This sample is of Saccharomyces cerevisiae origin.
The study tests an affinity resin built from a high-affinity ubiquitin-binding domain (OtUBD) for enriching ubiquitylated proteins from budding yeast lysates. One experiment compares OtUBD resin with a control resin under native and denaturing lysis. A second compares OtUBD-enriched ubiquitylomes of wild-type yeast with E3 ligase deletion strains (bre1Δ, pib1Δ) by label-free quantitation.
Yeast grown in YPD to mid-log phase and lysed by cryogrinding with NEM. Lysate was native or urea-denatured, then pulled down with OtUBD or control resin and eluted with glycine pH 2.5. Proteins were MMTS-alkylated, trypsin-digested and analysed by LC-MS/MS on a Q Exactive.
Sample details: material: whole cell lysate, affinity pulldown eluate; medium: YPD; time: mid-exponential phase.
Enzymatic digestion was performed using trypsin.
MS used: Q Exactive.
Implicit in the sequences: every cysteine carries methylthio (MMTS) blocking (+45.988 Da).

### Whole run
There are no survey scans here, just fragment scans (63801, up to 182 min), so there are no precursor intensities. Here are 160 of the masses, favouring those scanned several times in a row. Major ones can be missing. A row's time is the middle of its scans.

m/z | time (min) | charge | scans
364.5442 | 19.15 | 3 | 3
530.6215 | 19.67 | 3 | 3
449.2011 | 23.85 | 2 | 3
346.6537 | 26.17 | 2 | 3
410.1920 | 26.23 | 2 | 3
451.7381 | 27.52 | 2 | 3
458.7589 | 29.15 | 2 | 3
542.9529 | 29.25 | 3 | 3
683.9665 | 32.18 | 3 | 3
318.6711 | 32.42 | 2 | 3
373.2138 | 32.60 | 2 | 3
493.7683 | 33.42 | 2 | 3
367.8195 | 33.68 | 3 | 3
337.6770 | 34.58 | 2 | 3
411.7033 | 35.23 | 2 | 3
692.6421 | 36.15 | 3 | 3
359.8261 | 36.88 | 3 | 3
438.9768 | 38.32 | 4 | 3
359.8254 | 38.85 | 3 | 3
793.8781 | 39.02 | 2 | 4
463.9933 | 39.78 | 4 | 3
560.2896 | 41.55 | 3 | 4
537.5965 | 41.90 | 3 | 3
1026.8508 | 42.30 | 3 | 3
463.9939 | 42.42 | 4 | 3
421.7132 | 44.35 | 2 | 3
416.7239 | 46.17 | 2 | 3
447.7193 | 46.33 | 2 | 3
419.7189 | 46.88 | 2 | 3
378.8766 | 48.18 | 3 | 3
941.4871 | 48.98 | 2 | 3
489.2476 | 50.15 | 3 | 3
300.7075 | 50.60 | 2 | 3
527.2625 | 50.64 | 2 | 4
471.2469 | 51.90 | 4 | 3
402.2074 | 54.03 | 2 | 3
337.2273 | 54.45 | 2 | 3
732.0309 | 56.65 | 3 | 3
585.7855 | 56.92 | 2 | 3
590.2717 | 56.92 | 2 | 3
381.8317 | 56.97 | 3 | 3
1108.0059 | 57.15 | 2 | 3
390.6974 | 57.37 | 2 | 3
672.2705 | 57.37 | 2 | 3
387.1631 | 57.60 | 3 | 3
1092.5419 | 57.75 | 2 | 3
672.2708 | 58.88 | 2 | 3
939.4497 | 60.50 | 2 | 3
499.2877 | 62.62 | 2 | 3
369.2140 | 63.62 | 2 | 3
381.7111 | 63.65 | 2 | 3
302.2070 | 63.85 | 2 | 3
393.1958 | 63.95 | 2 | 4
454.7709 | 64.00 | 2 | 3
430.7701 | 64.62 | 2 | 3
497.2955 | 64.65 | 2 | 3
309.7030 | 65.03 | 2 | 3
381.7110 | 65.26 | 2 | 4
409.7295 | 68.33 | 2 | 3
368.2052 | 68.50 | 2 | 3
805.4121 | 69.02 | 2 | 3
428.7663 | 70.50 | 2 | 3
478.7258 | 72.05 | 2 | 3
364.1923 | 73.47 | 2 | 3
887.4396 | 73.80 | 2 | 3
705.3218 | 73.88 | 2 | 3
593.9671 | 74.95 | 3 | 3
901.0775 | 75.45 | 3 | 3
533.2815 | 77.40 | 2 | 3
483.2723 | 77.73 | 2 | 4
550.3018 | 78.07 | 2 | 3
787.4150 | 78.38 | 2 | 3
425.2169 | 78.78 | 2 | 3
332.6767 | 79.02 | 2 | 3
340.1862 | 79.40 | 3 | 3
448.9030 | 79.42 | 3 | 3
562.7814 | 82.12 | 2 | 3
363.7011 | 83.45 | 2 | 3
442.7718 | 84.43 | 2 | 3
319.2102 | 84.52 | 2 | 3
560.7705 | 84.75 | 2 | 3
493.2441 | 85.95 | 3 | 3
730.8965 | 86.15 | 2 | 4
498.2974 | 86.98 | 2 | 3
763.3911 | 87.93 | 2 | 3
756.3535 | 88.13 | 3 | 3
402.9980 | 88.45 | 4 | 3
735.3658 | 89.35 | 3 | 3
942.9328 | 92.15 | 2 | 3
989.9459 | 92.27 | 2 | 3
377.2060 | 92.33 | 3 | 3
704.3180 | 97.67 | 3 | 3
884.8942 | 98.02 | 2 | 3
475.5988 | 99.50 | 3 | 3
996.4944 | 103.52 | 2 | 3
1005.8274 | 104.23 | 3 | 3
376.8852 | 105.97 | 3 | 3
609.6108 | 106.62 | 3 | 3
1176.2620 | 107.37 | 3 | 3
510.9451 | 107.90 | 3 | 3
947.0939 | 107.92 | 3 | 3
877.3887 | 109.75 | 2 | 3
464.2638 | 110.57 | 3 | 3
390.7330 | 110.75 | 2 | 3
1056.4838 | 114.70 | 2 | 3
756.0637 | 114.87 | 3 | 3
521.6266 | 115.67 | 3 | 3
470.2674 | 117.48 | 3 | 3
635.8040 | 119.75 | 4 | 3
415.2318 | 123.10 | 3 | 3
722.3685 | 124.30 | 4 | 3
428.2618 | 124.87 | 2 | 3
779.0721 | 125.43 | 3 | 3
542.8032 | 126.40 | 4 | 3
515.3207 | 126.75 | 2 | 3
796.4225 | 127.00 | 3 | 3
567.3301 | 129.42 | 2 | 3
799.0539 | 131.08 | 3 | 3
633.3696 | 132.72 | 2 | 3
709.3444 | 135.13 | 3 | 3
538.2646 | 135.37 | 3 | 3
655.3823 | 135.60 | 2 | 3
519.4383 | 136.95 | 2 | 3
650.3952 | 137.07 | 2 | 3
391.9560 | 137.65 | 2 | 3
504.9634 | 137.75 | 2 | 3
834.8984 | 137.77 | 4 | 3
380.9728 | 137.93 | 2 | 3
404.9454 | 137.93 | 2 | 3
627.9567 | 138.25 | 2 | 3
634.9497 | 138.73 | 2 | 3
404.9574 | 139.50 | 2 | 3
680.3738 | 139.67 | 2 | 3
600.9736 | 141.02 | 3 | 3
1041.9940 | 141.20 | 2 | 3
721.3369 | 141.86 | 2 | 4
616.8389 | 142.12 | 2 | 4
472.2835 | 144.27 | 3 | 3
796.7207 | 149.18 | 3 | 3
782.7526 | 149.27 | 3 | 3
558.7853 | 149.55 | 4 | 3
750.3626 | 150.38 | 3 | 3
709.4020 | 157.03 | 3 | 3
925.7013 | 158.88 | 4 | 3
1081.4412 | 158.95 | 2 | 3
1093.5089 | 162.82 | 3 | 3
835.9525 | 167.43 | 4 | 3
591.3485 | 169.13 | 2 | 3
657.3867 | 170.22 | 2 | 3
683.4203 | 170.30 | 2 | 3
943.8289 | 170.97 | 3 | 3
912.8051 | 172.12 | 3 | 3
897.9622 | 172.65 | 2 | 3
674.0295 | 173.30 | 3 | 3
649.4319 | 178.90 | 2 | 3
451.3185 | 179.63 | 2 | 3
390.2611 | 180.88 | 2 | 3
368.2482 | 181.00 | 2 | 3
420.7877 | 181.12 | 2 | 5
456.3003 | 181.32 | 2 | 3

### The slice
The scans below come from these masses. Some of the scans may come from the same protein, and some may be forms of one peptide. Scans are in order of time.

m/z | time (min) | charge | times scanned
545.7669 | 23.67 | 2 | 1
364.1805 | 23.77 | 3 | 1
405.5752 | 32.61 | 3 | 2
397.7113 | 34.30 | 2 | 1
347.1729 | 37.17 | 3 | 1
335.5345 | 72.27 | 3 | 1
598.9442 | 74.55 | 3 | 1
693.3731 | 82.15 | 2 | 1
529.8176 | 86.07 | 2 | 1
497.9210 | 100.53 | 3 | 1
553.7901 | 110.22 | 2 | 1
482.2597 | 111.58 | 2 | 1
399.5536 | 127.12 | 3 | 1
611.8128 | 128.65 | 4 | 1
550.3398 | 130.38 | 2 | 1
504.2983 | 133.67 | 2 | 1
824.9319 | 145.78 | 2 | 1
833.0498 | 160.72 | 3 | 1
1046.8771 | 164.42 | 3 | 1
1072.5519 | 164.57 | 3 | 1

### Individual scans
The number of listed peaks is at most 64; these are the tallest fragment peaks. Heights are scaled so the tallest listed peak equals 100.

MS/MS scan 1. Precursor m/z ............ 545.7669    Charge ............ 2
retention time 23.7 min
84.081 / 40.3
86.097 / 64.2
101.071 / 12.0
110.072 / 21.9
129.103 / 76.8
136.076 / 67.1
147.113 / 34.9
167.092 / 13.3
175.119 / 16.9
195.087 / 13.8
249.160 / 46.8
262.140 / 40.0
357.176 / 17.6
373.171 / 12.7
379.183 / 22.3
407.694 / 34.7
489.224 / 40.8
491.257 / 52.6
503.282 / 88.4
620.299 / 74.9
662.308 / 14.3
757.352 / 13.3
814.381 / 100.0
Possible peptides:
#1 LYGHESTQR [secure]
Annotation: 175.12: y1, 491.26: y4, 620.30: y5, 757.35: y6, 379.18: y6^2, 814.38: y7, 407.69: y7^2, 489.22: y8^2, 249.16: a2, 167.09: int(GH-CO), 195.09: int(GH), 86.10: imm. L/I, 101.07: imm. Q, 110.07: imm. H, 136.08: imm. Y

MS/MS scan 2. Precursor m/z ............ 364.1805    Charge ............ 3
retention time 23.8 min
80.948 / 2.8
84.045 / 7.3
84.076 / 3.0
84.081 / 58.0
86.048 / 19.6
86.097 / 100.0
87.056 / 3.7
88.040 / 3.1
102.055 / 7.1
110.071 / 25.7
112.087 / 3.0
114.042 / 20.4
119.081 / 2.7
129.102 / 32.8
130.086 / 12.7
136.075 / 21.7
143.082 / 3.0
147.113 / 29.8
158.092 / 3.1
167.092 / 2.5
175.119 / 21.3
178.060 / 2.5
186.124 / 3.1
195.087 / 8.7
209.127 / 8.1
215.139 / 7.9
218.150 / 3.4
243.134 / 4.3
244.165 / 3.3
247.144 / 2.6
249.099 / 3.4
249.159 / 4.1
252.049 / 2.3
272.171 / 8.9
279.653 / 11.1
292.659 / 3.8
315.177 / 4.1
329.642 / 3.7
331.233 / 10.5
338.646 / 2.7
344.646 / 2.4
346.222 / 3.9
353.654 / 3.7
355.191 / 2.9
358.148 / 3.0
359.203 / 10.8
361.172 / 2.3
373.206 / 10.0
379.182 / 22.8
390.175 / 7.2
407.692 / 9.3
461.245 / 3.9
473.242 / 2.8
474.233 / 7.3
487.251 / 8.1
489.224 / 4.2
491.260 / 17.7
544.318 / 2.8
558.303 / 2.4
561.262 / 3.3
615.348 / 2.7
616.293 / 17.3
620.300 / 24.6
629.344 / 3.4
The same neutral mass as scan 1, in a different charge state and at about the same time. The peaks in common include scan 1's y1, y4, y5, y6^2, y7^2 and y8^2.
Possible peptides:
#1 LYGHESTQR [secure]
Annotation: 175.12: y1, 491.26: y4, 620.30: y5, 379.18: y6^2, 407.69: y7^2, 489.22: y8^2, 158.09: y1-NH3, 473.24: y4-H2O, 474.23: y4-NH3, 249.16: a2, 167.09: int(GH-CO), 195.09: int(GH), 358.15: int(YGH), 84.05: imm. E-H2O, 86.10: imm. L/I, 102.06: imm. E, 110.07: imm. H, 112.09: imm. R-NH3, 136.08: imm. Y

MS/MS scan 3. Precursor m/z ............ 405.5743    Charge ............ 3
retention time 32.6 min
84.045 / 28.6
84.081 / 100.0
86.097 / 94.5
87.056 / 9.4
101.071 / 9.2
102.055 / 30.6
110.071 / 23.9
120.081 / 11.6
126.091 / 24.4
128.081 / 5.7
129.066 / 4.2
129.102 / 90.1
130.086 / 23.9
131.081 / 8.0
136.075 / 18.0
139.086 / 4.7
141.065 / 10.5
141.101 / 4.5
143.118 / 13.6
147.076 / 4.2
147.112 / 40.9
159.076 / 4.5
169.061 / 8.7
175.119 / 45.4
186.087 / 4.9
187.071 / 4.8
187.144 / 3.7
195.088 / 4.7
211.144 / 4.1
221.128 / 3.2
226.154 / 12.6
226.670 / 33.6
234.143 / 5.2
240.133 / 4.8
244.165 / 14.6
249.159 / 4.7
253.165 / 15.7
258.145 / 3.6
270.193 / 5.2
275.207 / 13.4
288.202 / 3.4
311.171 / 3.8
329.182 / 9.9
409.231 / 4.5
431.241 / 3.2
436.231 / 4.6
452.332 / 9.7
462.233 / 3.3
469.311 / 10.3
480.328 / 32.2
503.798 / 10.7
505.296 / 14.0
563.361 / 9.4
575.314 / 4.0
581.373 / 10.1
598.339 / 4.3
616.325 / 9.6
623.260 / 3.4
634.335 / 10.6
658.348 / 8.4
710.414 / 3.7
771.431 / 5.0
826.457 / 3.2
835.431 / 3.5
Possible peptides:
#1 IRPLTETEKK [secure]
Annotation: 147.11: y1, 275.21: y2, 505.30: y4, 634.34: y5, 270.19: b2, 480.33: b4, 581.37: b5, 710.41: b6, 129.10: y1-H2O, 130.09: y1-NH3, 616.33: y5-H2O, 253.17: b2-NH3, 175.12: b3-H2O^2, 563.36: b5-H2O, 452.33: a4, 84.05: imm. E-H2O, 84.08: imm. K-NH3, 86.10: imm. L/I, 102.06: imm. E

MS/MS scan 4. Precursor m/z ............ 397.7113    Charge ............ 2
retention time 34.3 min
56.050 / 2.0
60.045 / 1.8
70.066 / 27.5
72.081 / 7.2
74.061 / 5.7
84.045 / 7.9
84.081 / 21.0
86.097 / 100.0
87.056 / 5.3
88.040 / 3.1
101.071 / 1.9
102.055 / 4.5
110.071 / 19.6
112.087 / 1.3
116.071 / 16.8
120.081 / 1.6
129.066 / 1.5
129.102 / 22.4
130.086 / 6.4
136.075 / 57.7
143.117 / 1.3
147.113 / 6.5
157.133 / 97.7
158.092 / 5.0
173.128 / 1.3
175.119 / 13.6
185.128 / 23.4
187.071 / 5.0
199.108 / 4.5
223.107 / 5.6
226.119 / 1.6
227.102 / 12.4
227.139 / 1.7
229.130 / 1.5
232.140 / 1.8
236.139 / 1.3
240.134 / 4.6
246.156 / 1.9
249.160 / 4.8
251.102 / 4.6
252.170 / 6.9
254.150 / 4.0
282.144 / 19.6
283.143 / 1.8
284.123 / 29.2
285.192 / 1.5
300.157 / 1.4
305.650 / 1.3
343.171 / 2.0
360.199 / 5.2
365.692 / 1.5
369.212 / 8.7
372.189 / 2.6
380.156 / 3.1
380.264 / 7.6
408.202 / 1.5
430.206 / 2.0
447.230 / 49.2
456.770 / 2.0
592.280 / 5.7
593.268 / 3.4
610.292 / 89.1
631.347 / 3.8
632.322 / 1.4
Possible peptides:
#1 ALYSNAR [secure]
Annotation: 175.12: y1, 246.16: y2, 360.20: y3, 447.23: y4, 610.29: y5, 305.65: y5^2, 185.13: b2, 158.09: y1-NH3, 229.13: y2-NH3, 343.17: y3-NH3, 430.21: y4-NH3, 592.28: y5-H2O, 593.27: y5-NH3, 157.13: a2, 223.11: int(YS-CO), 251.10: int(YS), 60.05: imm. S, 86.10: imm. L/I, 87.06: imm. N, 112.09: imm. R-NH3, 136.08: imm. Y

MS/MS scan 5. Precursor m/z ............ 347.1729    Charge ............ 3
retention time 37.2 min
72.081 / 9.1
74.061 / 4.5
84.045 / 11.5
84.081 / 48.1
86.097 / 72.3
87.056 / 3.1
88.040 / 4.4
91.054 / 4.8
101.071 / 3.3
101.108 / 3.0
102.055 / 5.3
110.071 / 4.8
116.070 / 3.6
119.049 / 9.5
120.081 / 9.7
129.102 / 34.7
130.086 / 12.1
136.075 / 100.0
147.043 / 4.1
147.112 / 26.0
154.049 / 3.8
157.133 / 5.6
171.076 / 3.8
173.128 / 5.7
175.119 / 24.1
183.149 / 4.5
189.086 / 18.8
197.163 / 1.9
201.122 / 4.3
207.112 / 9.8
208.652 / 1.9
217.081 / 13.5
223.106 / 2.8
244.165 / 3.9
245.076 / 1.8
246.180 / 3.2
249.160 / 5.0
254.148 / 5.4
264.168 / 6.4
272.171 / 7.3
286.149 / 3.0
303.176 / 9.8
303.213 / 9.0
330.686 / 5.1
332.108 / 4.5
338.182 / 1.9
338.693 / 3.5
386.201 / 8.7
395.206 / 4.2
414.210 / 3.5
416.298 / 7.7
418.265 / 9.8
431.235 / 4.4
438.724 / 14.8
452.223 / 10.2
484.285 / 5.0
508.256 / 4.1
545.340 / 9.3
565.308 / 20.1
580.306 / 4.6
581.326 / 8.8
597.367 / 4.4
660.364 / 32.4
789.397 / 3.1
Possible peptides:
#1 YSEDELKR [secure]
Annotation: 175.12: y1, 303.21: y2, 416.30: y3, 208.65: y3^2, 545.34: y4, 660.36: y5, 330.69: y5^2, 395.21: y6^2, 438.72: y7^2, 264.17: y4-H2O^2, 386.20: y6-H2O^2, 223.11: a2, 189.09: int(SE-CO), 217.08: int(SE), 245.08: int(ED), 332.11: int(SED), 84.05: imm. E-H2O, 84.08: imm. K-NH3, 86.10: imm. L/I, 88.04: imm. D, 101.11: imm. K, 102.06: imm. E, 136.08: imm. Y

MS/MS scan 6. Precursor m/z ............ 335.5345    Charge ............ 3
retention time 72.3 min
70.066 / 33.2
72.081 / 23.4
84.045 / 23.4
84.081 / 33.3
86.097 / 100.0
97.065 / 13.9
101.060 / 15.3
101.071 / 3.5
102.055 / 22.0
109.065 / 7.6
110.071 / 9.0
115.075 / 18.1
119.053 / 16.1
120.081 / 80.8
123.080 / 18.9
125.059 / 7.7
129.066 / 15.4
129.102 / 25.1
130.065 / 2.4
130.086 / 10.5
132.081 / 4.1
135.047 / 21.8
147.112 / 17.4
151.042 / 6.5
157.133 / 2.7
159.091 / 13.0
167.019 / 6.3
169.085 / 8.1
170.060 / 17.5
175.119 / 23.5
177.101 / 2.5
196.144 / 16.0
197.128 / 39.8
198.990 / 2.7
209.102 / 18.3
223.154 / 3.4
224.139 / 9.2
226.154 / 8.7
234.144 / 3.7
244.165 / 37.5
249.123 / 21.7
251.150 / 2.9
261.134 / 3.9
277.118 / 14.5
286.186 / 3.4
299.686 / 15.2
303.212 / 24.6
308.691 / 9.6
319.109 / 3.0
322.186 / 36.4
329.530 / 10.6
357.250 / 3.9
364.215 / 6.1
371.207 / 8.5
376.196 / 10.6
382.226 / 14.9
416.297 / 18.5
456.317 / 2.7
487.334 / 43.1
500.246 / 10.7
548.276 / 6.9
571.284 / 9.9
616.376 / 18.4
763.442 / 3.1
Possible peptides:
#1 QIFEALKR [secure]
Annotation: 175.12: y1, 303.21: y2, 416.30: y3, 487.33: y4, 616.38: y5, 308.69: y5^2, 763.44: y6, 382.23: y6^2, 286.19: y2-NH3, 299.69: y5-H2O^2, 224.14: b2-H2O, 371.21: b3-H2O, 500.25: b4-H2O, 571.28: b5-H2O, 101.07: a1, 329.53: precursor-H2O^3, 84.05: imm. E-H2O, 84.08: imm. K-NH3, 86.10: imm. L/I, 102.06: imm. E, 120.08: imm. F

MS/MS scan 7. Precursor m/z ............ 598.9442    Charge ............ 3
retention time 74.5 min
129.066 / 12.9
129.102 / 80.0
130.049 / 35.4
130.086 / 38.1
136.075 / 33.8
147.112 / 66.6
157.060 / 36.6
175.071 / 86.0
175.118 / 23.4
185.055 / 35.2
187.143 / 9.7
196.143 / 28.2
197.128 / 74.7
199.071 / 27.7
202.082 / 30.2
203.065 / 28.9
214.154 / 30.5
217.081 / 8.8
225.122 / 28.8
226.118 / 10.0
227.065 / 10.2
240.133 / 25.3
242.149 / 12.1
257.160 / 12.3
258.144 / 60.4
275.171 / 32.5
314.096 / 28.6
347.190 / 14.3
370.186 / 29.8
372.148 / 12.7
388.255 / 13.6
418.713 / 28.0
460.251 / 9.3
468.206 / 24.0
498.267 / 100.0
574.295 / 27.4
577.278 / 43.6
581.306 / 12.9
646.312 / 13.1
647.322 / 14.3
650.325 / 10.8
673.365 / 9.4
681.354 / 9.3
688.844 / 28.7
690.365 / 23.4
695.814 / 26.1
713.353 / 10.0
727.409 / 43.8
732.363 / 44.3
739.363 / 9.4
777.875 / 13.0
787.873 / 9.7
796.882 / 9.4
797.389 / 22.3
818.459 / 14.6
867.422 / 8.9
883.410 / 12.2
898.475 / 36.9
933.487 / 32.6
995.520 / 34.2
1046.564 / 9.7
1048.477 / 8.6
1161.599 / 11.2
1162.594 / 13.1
Possible peptides:
#1 DSESSQDLDKLTEAEK [secure]
Annotation: 147.11: y1, 347.19: y3, 577.28: y5, 690.37: y6, 818.46: y7, 933.49: y8, 1046.56: y9, 1161.60: y10, 581.31: y10^2, 688.84: y12^2, 732.36: y13^2, 796.88: y14^2, 203.07: b2, 129.10: y1-H2O, 130.09: y1-NH3, 258.14: y2-H2O, 787.87: y14-H2O^2, 185.06: b2-H2O, 314.10: b3-H2O, 175.07: a2, 1162.59: y10 M+1

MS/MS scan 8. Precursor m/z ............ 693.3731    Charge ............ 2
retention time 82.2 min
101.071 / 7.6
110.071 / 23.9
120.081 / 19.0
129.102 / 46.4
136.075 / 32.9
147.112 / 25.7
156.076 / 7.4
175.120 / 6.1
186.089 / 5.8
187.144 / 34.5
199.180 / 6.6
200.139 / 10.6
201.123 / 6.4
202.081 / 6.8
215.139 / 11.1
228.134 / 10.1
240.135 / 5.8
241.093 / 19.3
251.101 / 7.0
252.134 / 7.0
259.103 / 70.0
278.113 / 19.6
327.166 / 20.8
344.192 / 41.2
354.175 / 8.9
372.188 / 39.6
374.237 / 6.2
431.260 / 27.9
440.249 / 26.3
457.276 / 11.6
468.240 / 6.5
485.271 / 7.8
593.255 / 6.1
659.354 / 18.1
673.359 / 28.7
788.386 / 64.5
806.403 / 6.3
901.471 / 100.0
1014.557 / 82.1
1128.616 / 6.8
Possible peptides:
#1 GSNILIDNQGNLK [secure]
Annotation: 147.11: y1, 374.24: y3, 431.26: y4, 673.36: y6, 788.39: y7, 901.47: y8, 1014.56: y9, 259.10: b3, 372.19: b4, 485.27: b5, 129.10: y1-H2O, 241.09: b3-H2O, 354.18: b4-H2O, 468.24: b5-NH3, 344.19: a4, 457.28: a5, 186.09: int(QG), 200.14: int(NI-CO), 202.08: int(SN), 228.13: int(NI), 101.07: imm. Q

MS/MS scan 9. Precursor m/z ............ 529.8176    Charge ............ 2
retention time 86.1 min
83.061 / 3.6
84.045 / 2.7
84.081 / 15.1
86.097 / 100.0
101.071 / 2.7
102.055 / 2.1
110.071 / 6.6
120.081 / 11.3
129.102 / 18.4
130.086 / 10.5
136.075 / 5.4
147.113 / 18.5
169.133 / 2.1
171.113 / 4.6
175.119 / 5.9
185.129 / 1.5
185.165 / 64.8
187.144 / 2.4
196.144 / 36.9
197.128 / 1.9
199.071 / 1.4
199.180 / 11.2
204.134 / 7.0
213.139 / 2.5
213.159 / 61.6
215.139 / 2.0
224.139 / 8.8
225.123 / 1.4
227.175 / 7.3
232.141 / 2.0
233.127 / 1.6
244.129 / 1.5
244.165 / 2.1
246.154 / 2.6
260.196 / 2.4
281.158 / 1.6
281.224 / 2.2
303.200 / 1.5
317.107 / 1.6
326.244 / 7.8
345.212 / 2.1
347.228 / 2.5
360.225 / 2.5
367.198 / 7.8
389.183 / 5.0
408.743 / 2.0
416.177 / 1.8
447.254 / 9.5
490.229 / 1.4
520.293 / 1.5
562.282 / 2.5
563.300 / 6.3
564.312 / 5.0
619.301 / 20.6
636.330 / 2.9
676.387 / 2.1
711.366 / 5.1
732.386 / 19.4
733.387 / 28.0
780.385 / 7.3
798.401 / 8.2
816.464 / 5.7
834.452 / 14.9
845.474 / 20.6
Possible peptides:
#1 VLLPYQTPK [favoured]
Annotation: 147.11: y1, 244.17: y2, 345.21: y3, 636.33: y5, 733.39: y6, 367.20: y6^2, 213.16: b2, 326.24: b3, 129.10: y1-H2O, 130.09: y1-NH3, 185.17: a2, 199.18: int(LL-CO), 227.18: int(LL), 389.18: int(PYQ), 490.23: int(PYQT), 84.05: imm. Q-NH3, 84.08: imm. K-NH3, 86.10: imm. L/I, 101.07: imm. Q, 136.08: imm. Y

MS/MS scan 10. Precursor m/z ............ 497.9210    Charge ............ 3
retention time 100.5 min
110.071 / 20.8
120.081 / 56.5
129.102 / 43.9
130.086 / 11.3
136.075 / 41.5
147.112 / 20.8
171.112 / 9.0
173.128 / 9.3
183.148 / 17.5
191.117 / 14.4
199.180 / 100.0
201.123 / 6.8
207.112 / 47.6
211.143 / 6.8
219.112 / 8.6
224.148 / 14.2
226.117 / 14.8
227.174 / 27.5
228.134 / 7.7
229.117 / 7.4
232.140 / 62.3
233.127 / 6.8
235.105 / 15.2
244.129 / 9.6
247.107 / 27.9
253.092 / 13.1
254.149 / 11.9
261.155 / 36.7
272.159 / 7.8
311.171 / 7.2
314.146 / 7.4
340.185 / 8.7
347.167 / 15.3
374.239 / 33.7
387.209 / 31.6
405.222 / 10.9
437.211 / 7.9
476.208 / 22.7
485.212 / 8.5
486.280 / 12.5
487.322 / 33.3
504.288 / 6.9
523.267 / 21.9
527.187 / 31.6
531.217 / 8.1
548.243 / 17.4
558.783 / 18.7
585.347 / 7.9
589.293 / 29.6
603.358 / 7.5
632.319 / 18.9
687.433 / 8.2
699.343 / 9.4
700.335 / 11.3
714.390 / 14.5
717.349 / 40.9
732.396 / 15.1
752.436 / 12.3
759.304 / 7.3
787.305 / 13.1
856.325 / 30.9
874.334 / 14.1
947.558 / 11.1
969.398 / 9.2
Possible peptides:
#1 EYDHPYSLLLNK [secure]
Annotation: 147.11: y1, 261.16: y2, 374.24: y3, 487.32: y4, 687.43: y6, 947.56: y8, 129.10: y1-H2O, 130.09: y1-NH3, 244.13: y2-NH3, 527.19: b4-H2O, 787.31: b6-H2O, 874.33: b7-H2O, 485.21: int(HPYS), 110.07: imm. H, 136.08: imm. Y

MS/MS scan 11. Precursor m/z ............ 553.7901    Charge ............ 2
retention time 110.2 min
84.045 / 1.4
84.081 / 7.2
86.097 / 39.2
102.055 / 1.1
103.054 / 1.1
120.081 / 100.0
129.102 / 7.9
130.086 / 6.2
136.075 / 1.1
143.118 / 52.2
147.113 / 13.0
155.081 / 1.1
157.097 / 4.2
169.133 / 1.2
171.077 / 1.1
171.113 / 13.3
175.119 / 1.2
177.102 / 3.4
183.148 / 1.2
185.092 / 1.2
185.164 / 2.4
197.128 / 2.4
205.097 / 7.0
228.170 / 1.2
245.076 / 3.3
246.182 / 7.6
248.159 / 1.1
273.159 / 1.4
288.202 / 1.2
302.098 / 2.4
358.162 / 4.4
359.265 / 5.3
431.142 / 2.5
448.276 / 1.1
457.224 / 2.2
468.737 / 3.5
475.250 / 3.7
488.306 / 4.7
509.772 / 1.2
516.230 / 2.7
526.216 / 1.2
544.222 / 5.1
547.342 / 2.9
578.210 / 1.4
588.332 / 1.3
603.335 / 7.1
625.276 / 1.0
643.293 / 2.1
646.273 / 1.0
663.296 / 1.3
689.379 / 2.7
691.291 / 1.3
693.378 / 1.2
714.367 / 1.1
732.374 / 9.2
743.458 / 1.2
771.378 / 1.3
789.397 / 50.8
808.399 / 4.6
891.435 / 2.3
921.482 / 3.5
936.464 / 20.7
Possible peptides:
#1 GLFGEDELVK [secure]
Annotation: 147.11: y1, 246.18: y2, 359.27: y3, 488.31: y4, 603.34: y5, 732.37: y6, 789.40: y7, 936.46: y8, 468.74: y8^2, 171.11: b2, 129.10: y1-H2O, 130.09: y1-NH3, 228.17: y2-H2O, 714.37: y6-H2O, 771.38: y7-H2O, 143.12: a2, 177.10: int(FG-CO), 205.10: int(FG), 245.08: int(ED), 302.10: int(GED), 358.16: int(DEL), 431.14: int(GEDE), 84.05: imm. E-H2O, 84.08: imm. K-NH3, 86.10: imm. L/I, 102.06: imm. E, 120.08: imm. F

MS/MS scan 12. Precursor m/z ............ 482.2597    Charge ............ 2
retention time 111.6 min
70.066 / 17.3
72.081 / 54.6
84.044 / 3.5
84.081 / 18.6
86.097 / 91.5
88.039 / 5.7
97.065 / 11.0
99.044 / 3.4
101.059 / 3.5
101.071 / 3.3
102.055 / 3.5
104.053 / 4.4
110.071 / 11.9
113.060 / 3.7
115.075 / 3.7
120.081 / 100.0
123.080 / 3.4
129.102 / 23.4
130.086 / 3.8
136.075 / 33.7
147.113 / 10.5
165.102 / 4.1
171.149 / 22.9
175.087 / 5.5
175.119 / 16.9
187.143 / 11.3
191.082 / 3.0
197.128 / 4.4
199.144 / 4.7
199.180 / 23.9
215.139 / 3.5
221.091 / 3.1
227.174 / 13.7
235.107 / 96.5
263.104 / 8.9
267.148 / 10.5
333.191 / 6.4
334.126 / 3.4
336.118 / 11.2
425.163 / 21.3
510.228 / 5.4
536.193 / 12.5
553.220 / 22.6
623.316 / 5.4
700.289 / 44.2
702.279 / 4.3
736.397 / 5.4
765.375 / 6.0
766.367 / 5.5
Possible peptides: none found

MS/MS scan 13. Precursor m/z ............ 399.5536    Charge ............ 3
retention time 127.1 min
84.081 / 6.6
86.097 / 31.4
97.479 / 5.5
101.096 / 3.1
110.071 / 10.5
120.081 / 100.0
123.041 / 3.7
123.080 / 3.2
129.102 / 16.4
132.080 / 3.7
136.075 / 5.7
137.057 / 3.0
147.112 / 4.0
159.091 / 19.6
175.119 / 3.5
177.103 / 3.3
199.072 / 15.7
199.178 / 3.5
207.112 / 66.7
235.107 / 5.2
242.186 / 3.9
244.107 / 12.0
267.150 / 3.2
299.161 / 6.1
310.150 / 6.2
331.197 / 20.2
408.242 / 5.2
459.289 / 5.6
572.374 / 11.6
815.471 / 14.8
Possible peptides:
#1 SFFGWLKPSK [secure]
Annotation: 147.11: y1, 331.20: y3, 459.29: y4, 572.37: y5, 815.47: y7, 408.24: y7^2, 235.11: b2, 129.10: y1-H2O, 207.11: a2, 242.19: int(LK), 244.11: int(GW), 84.08: imm. K-NH3, 86.10: imm. L/I, 120.08: imm. F, 159.09: imm. W

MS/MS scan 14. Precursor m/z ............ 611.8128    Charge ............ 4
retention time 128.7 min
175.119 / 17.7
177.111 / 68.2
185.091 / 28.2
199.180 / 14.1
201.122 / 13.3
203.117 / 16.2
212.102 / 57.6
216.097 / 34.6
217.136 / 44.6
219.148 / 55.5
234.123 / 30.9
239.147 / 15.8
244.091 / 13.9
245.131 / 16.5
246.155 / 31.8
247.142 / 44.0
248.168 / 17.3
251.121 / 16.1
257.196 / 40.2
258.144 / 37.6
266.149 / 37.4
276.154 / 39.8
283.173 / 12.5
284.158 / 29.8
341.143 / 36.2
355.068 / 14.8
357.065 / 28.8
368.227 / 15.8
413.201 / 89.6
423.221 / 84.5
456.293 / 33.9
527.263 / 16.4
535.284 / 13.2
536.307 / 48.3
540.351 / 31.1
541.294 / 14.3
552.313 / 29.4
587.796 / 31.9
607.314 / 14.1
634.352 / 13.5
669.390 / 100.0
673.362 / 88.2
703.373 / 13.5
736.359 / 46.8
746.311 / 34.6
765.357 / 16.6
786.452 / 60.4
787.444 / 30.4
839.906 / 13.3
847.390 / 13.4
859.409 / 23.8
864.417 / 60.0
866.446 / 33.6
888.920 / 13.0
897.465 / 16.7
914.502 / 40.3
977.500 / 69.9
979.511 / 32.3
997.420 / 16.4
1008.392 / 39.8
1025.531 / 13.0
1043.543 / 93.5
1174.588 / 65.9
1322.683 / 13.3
Possible peptides:
#1 KKPSVEPNENFMEQLHLFEK [secure]
Annotation: 276.15: y2, 423.22: y3, 536.31: y4, 673.36: y5, 786.45: y6, 914.50: y7, 1043.54: y8, 1174.59: y9, 587.80: y9^2, 839.91: y13^2, 257.20: b2, 540.35: b5, 669.39: b6, 258.14: y2-H2O, 1025.53: y8-H2O, 607.31: precursor-H2O^4, 266.15: int(PSV-H2O), 284.16: int(PSV), 341.14: int(EPN), 413.20: int(PSVE), 527.26: int(HLFE)

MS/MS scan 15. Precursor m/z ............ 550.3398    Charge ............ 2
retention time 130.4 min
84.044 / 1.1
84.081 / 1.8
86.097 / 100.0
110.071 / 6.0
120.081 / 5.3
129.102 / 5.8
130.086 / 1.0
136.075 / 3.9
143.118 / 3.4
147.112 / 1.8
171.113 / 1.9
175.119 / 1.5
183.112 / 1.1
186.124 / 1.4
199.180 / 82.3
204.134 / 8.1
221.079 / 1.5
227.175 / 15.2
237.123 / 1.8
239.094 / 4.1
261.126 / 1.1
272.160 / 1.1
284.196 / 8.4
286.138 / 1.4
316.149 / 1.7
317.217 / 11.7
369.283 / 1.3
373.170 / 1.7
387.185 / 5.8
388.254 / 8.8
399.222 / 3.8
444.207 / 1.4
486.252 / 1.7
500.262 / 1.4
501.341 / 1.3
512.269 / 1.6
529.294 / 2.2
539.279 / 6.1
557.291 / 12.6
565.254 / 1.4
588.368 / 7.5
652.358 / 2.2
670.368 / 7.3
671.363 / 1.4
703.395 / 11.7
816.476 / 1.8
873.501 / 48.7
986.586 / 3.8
Possible peptides:
#1 LIGLDSLAIGK [secure]
Annotation: 147.11: y1, 204.13: y2, 317.22: y3, 388.25: y4, 501.34: y5, 588.37: y6, 703.40: y7, 816.48: y8, 873.50: y9, 986.59: y10, 227.18: b2, 284.20: b3, 129.10: y1-H2O, 130.09: y1-NH3, 186.12: y2-H2O, 199.18: a2, 143.12: int(IG-CO), 171.11: int(IG), 272.16: int(SLA), 286.14: int(GLD), 316.15: int(LDS), 373.17: int(GLDS), 387.19: int(DSLA), 399.22: int(IGLD), 84.08: imm. K-NH3, 86.10: imm. L/I

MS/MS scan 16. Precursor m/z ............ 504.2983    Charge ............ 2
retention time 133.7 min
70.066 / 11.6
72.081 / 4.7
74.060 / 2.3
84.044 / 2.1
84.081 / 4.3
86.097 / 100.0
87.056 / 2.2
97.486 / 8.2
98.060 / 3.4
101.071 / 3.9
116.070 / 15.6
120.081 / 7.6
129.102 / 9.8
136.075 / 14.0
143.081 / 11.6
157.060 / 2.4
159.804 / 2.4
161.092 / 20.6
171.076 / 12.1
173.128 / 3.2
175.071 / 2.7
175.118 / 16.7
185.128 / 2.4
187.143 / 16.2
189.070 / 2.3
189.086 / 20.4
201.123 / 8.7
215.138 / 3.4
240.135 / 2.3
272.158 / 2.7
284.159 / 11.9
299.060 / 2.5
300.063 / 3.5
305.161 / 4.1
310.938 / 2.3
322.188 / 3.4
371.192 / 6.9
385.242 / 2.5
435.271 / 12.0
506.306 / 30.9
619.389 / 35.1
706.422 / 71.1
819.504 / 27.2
Possible peptides:
#1 STLSLALFR [secure]
Annotation: 175.12: y1, 322.19: y2, 435.27: y3, 506.31: y4, 619.39: y5, 706.42: y6, 819.50: y7, 189.09: b2, 305.16: y2-NH3, 171.08: b2-H2O, 284.16: b3-H2O, 371.19: b4-H2O, 161.09: a2, 173.13: int(LS-CO), 185.13: int(LA), 187.14: int(TL-CO), 201.12: int(LS), 215.14: int(TL), 272.16: int(SLA), 385.24: int(LSLA), 74.06: imm. T, 86.10: imm. L/I, 120.08: imm. F

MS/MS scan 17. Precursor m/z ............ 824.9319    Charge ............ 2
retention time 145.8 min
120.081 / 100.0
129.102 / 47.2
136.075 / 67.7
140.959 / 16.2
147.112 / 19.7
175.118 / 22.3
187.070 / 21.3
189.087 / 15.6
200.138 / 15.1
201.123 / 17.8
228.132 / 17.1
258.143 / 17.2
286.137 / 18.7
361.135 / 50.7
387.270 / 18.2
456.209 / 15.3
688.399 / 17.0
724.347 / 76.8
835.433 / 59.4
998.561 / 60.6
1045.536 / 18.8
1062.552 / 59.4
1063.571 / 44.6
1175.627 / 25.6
Possible peptides:
#1 STGDILNLM(ox)SVDVLR [secure]
Annotation: 175.12: y1, 387.27: y3, 688.40: y6, 835.43: y7, 1062.55: y9, 189.09: b2, 361.14: b4, 998.56: y9-CH4SO, 1045.54: y9-NH3, 456.21: b5-H2O, 286.14: int(GDI)

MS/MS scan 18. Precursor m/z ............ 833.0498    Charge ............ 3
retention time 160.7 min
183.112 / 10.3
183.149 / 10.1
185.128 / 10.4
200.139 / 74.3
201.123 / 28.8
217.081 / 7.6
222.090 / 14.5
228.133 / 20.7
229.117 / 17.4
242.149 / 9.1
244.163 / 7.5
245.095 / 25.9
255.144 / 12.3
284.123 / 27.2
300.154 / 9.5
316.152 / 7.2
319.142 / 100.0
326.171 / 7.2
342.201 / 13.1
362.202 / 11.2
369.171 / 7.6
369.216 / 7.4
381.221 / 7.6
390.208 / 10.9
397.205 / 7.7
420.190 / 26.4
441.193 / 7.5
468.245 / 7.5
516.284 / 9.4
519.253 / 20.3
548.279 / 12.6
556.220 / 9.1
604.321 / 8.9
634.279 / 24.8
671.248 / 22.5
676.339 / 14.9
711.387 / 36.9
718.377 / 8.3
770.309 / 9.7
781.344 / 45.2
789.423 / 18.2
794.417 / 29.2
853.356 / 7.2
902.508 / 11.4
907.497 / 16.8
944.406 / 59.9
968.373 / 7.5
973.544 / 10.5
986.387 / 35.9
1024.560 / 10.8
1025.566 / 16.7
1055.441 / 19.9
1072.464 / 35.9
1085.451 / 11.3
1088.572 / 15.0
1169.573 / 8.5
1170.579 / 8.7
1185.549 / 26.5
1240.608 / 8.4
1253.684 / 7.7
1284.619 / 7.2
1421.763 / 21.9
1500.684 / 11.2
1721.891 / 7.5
Possible peptides:
#1 NIPIDDDDVTDVLQYFDETNR [secure]
Annotation: 390.21: y3, 519.25: y4, 634.28: y5, 781.34: y6, 944.41: y7, 1072.46: y8, 1185.55: y9, 1284.62: y10, 1500.68: y12, 228.13: b2, 1055.44: y8-NH3, 200.14: a2, 316.15: int(DVT), 326.17: int(PID), 441.19: int(PIDD), 556.22: int(PIDDD), 671.25: int(PIDDDD)

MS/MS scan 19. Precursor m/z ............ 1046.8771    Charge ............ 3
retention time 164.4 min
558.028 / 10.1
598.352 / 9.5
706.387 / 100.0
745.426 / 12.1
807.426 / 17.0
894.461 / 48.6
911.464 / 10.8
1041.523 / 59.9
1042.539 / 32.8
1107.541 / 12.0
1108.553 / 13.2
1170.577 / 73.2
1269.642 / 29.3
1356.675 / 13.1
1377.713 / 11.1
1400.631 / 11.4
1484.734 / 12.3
Possible peptides:
#1 LAVNSLFPSLQQQLDQSVEFSTPVTSFR [probable]
Annotation: 706.39: y6, 807.43: y7, 894.46: y8, 1041.52: y9, 1170.58: y10, 1269.64: y11, 1356.68: y12, 1484.73: y13, 598.35: b6, 745.43: b7

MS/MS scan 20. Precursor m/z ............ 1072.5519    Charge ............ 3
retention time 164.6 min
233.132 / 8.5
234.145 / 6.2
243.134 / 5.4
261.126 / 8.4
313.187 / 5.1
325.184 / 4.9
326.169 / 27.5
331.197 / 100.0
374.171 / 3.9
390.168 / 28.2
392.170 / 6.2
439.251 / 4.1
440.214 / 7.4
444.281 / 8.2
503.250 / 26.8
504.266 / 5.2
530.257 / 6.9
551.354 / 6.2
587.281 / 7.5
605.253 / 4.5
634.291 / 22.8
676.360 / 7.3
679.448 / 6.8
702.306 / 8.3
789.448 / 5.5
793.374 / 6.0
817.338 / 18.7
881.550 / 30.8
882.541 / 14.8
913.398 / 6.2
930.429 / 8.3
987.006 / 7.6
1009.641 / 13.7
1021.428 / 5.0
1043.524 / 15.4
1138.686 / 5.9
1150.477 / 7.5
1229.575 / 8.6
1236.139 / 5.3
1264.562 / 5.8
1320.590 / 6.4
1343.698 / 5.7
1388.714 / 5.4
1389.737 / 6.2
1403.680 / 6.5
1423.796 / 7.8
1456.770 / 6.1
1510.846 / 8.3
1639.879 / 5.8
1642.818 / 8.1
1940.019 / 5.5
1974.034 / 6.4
Possible peptides:
#1 SIPIDNFDDILGEFESGEVEKPNILLPSK [probable]
Annotation: 234.15: y2, 331.20: y3, 444.28: y4, 881.55: y8, 1009.64: y9, 1138.69: y10, 1423.80: y13, 1510.85: y14, 1639.88: y15, 987.01: y18^2, 313.19: y3-H2O, 325.18: int(PNI), 326.17: int(PID), 440.21: int(PIDN), 551.35: int(PNILL), 587.28: int(PIDNF), 702.31: int(PIDNFD)

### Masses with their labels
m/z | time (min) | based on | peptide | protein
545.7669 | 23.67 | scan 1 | LYGHESTQR | UTP18
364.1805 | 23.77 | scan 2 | LYGHESTQR | UTP18
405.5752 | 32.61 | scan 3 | IRPLTETEKK | NOC3
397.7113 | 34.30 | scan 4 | ALYSNAR | YBT1
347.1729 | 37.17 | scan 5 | YSEDELKR | BPT1
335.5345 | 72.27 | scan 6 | QIFEALKR | YBT1
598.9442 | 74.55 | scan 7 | DSESSQDLDKLTEAEK | YVH1
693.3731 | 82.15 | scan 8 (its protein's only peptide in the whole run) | GSNILIDNQGNLK | CTK1 (rests on one peptide)
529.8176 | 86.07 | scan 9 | VLLPYQTPK (uncertain) | POL1, if the peptide is right
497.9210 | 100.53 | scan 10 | EYDHPYSLLLNK | YBT1
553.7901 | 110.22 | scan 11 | GLFGEDELVK | YBT1
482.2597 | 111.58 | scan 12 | unknown | -
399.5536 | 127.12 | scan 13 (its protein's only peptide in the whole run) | SFFGWLKPSK | YEL1 (rests on one peptide)
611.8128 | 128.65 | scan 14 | KKPSVEPNENFMEQLHLFEK | YVH1
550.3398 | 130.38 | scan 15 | LIGLDSLAIGK | AVT7
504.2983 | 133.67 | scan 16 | STLSLALFR | BPT1
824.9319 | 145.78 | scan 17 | STGDILNLM(ox)SVDVLR | BPT1
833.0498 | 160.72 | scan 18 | NIPIDDDDVTDVLQYFDETNR | YVH1
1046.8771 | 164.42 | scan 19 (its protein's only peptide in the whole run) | LAVNSLFPSLQQQLDQSVEFSTPVTSFR | GAB1 (rests on one peptide)
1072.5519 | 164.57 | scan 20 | SIPIDNFDDILGEFESGEVEKPNILLPSK | POL1

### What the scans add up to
- Scans 4, 6, 10 and 11: 4 peptides of ATP-dependent bile acid permease (YBT1, P32386). These scans cover residues 848-854, 926-935, 1486-1493 and 1616-1627 of its 1661 residues.
- Scans 5, 16 and 17: 3 peptides of Bile pigment transporter 1 (BPT1, P14772). These scans cover residues 389-403, 1343-1351 and 1403-1410 of its 1559 residues.
- Scans 7, 14 and 18: 3 peptides of Tyrosine-protein phosphatase YVH1 (YVH1, Q02256). These scans cover residues 64-84, 150-169 and 209-224 of its 364 residues.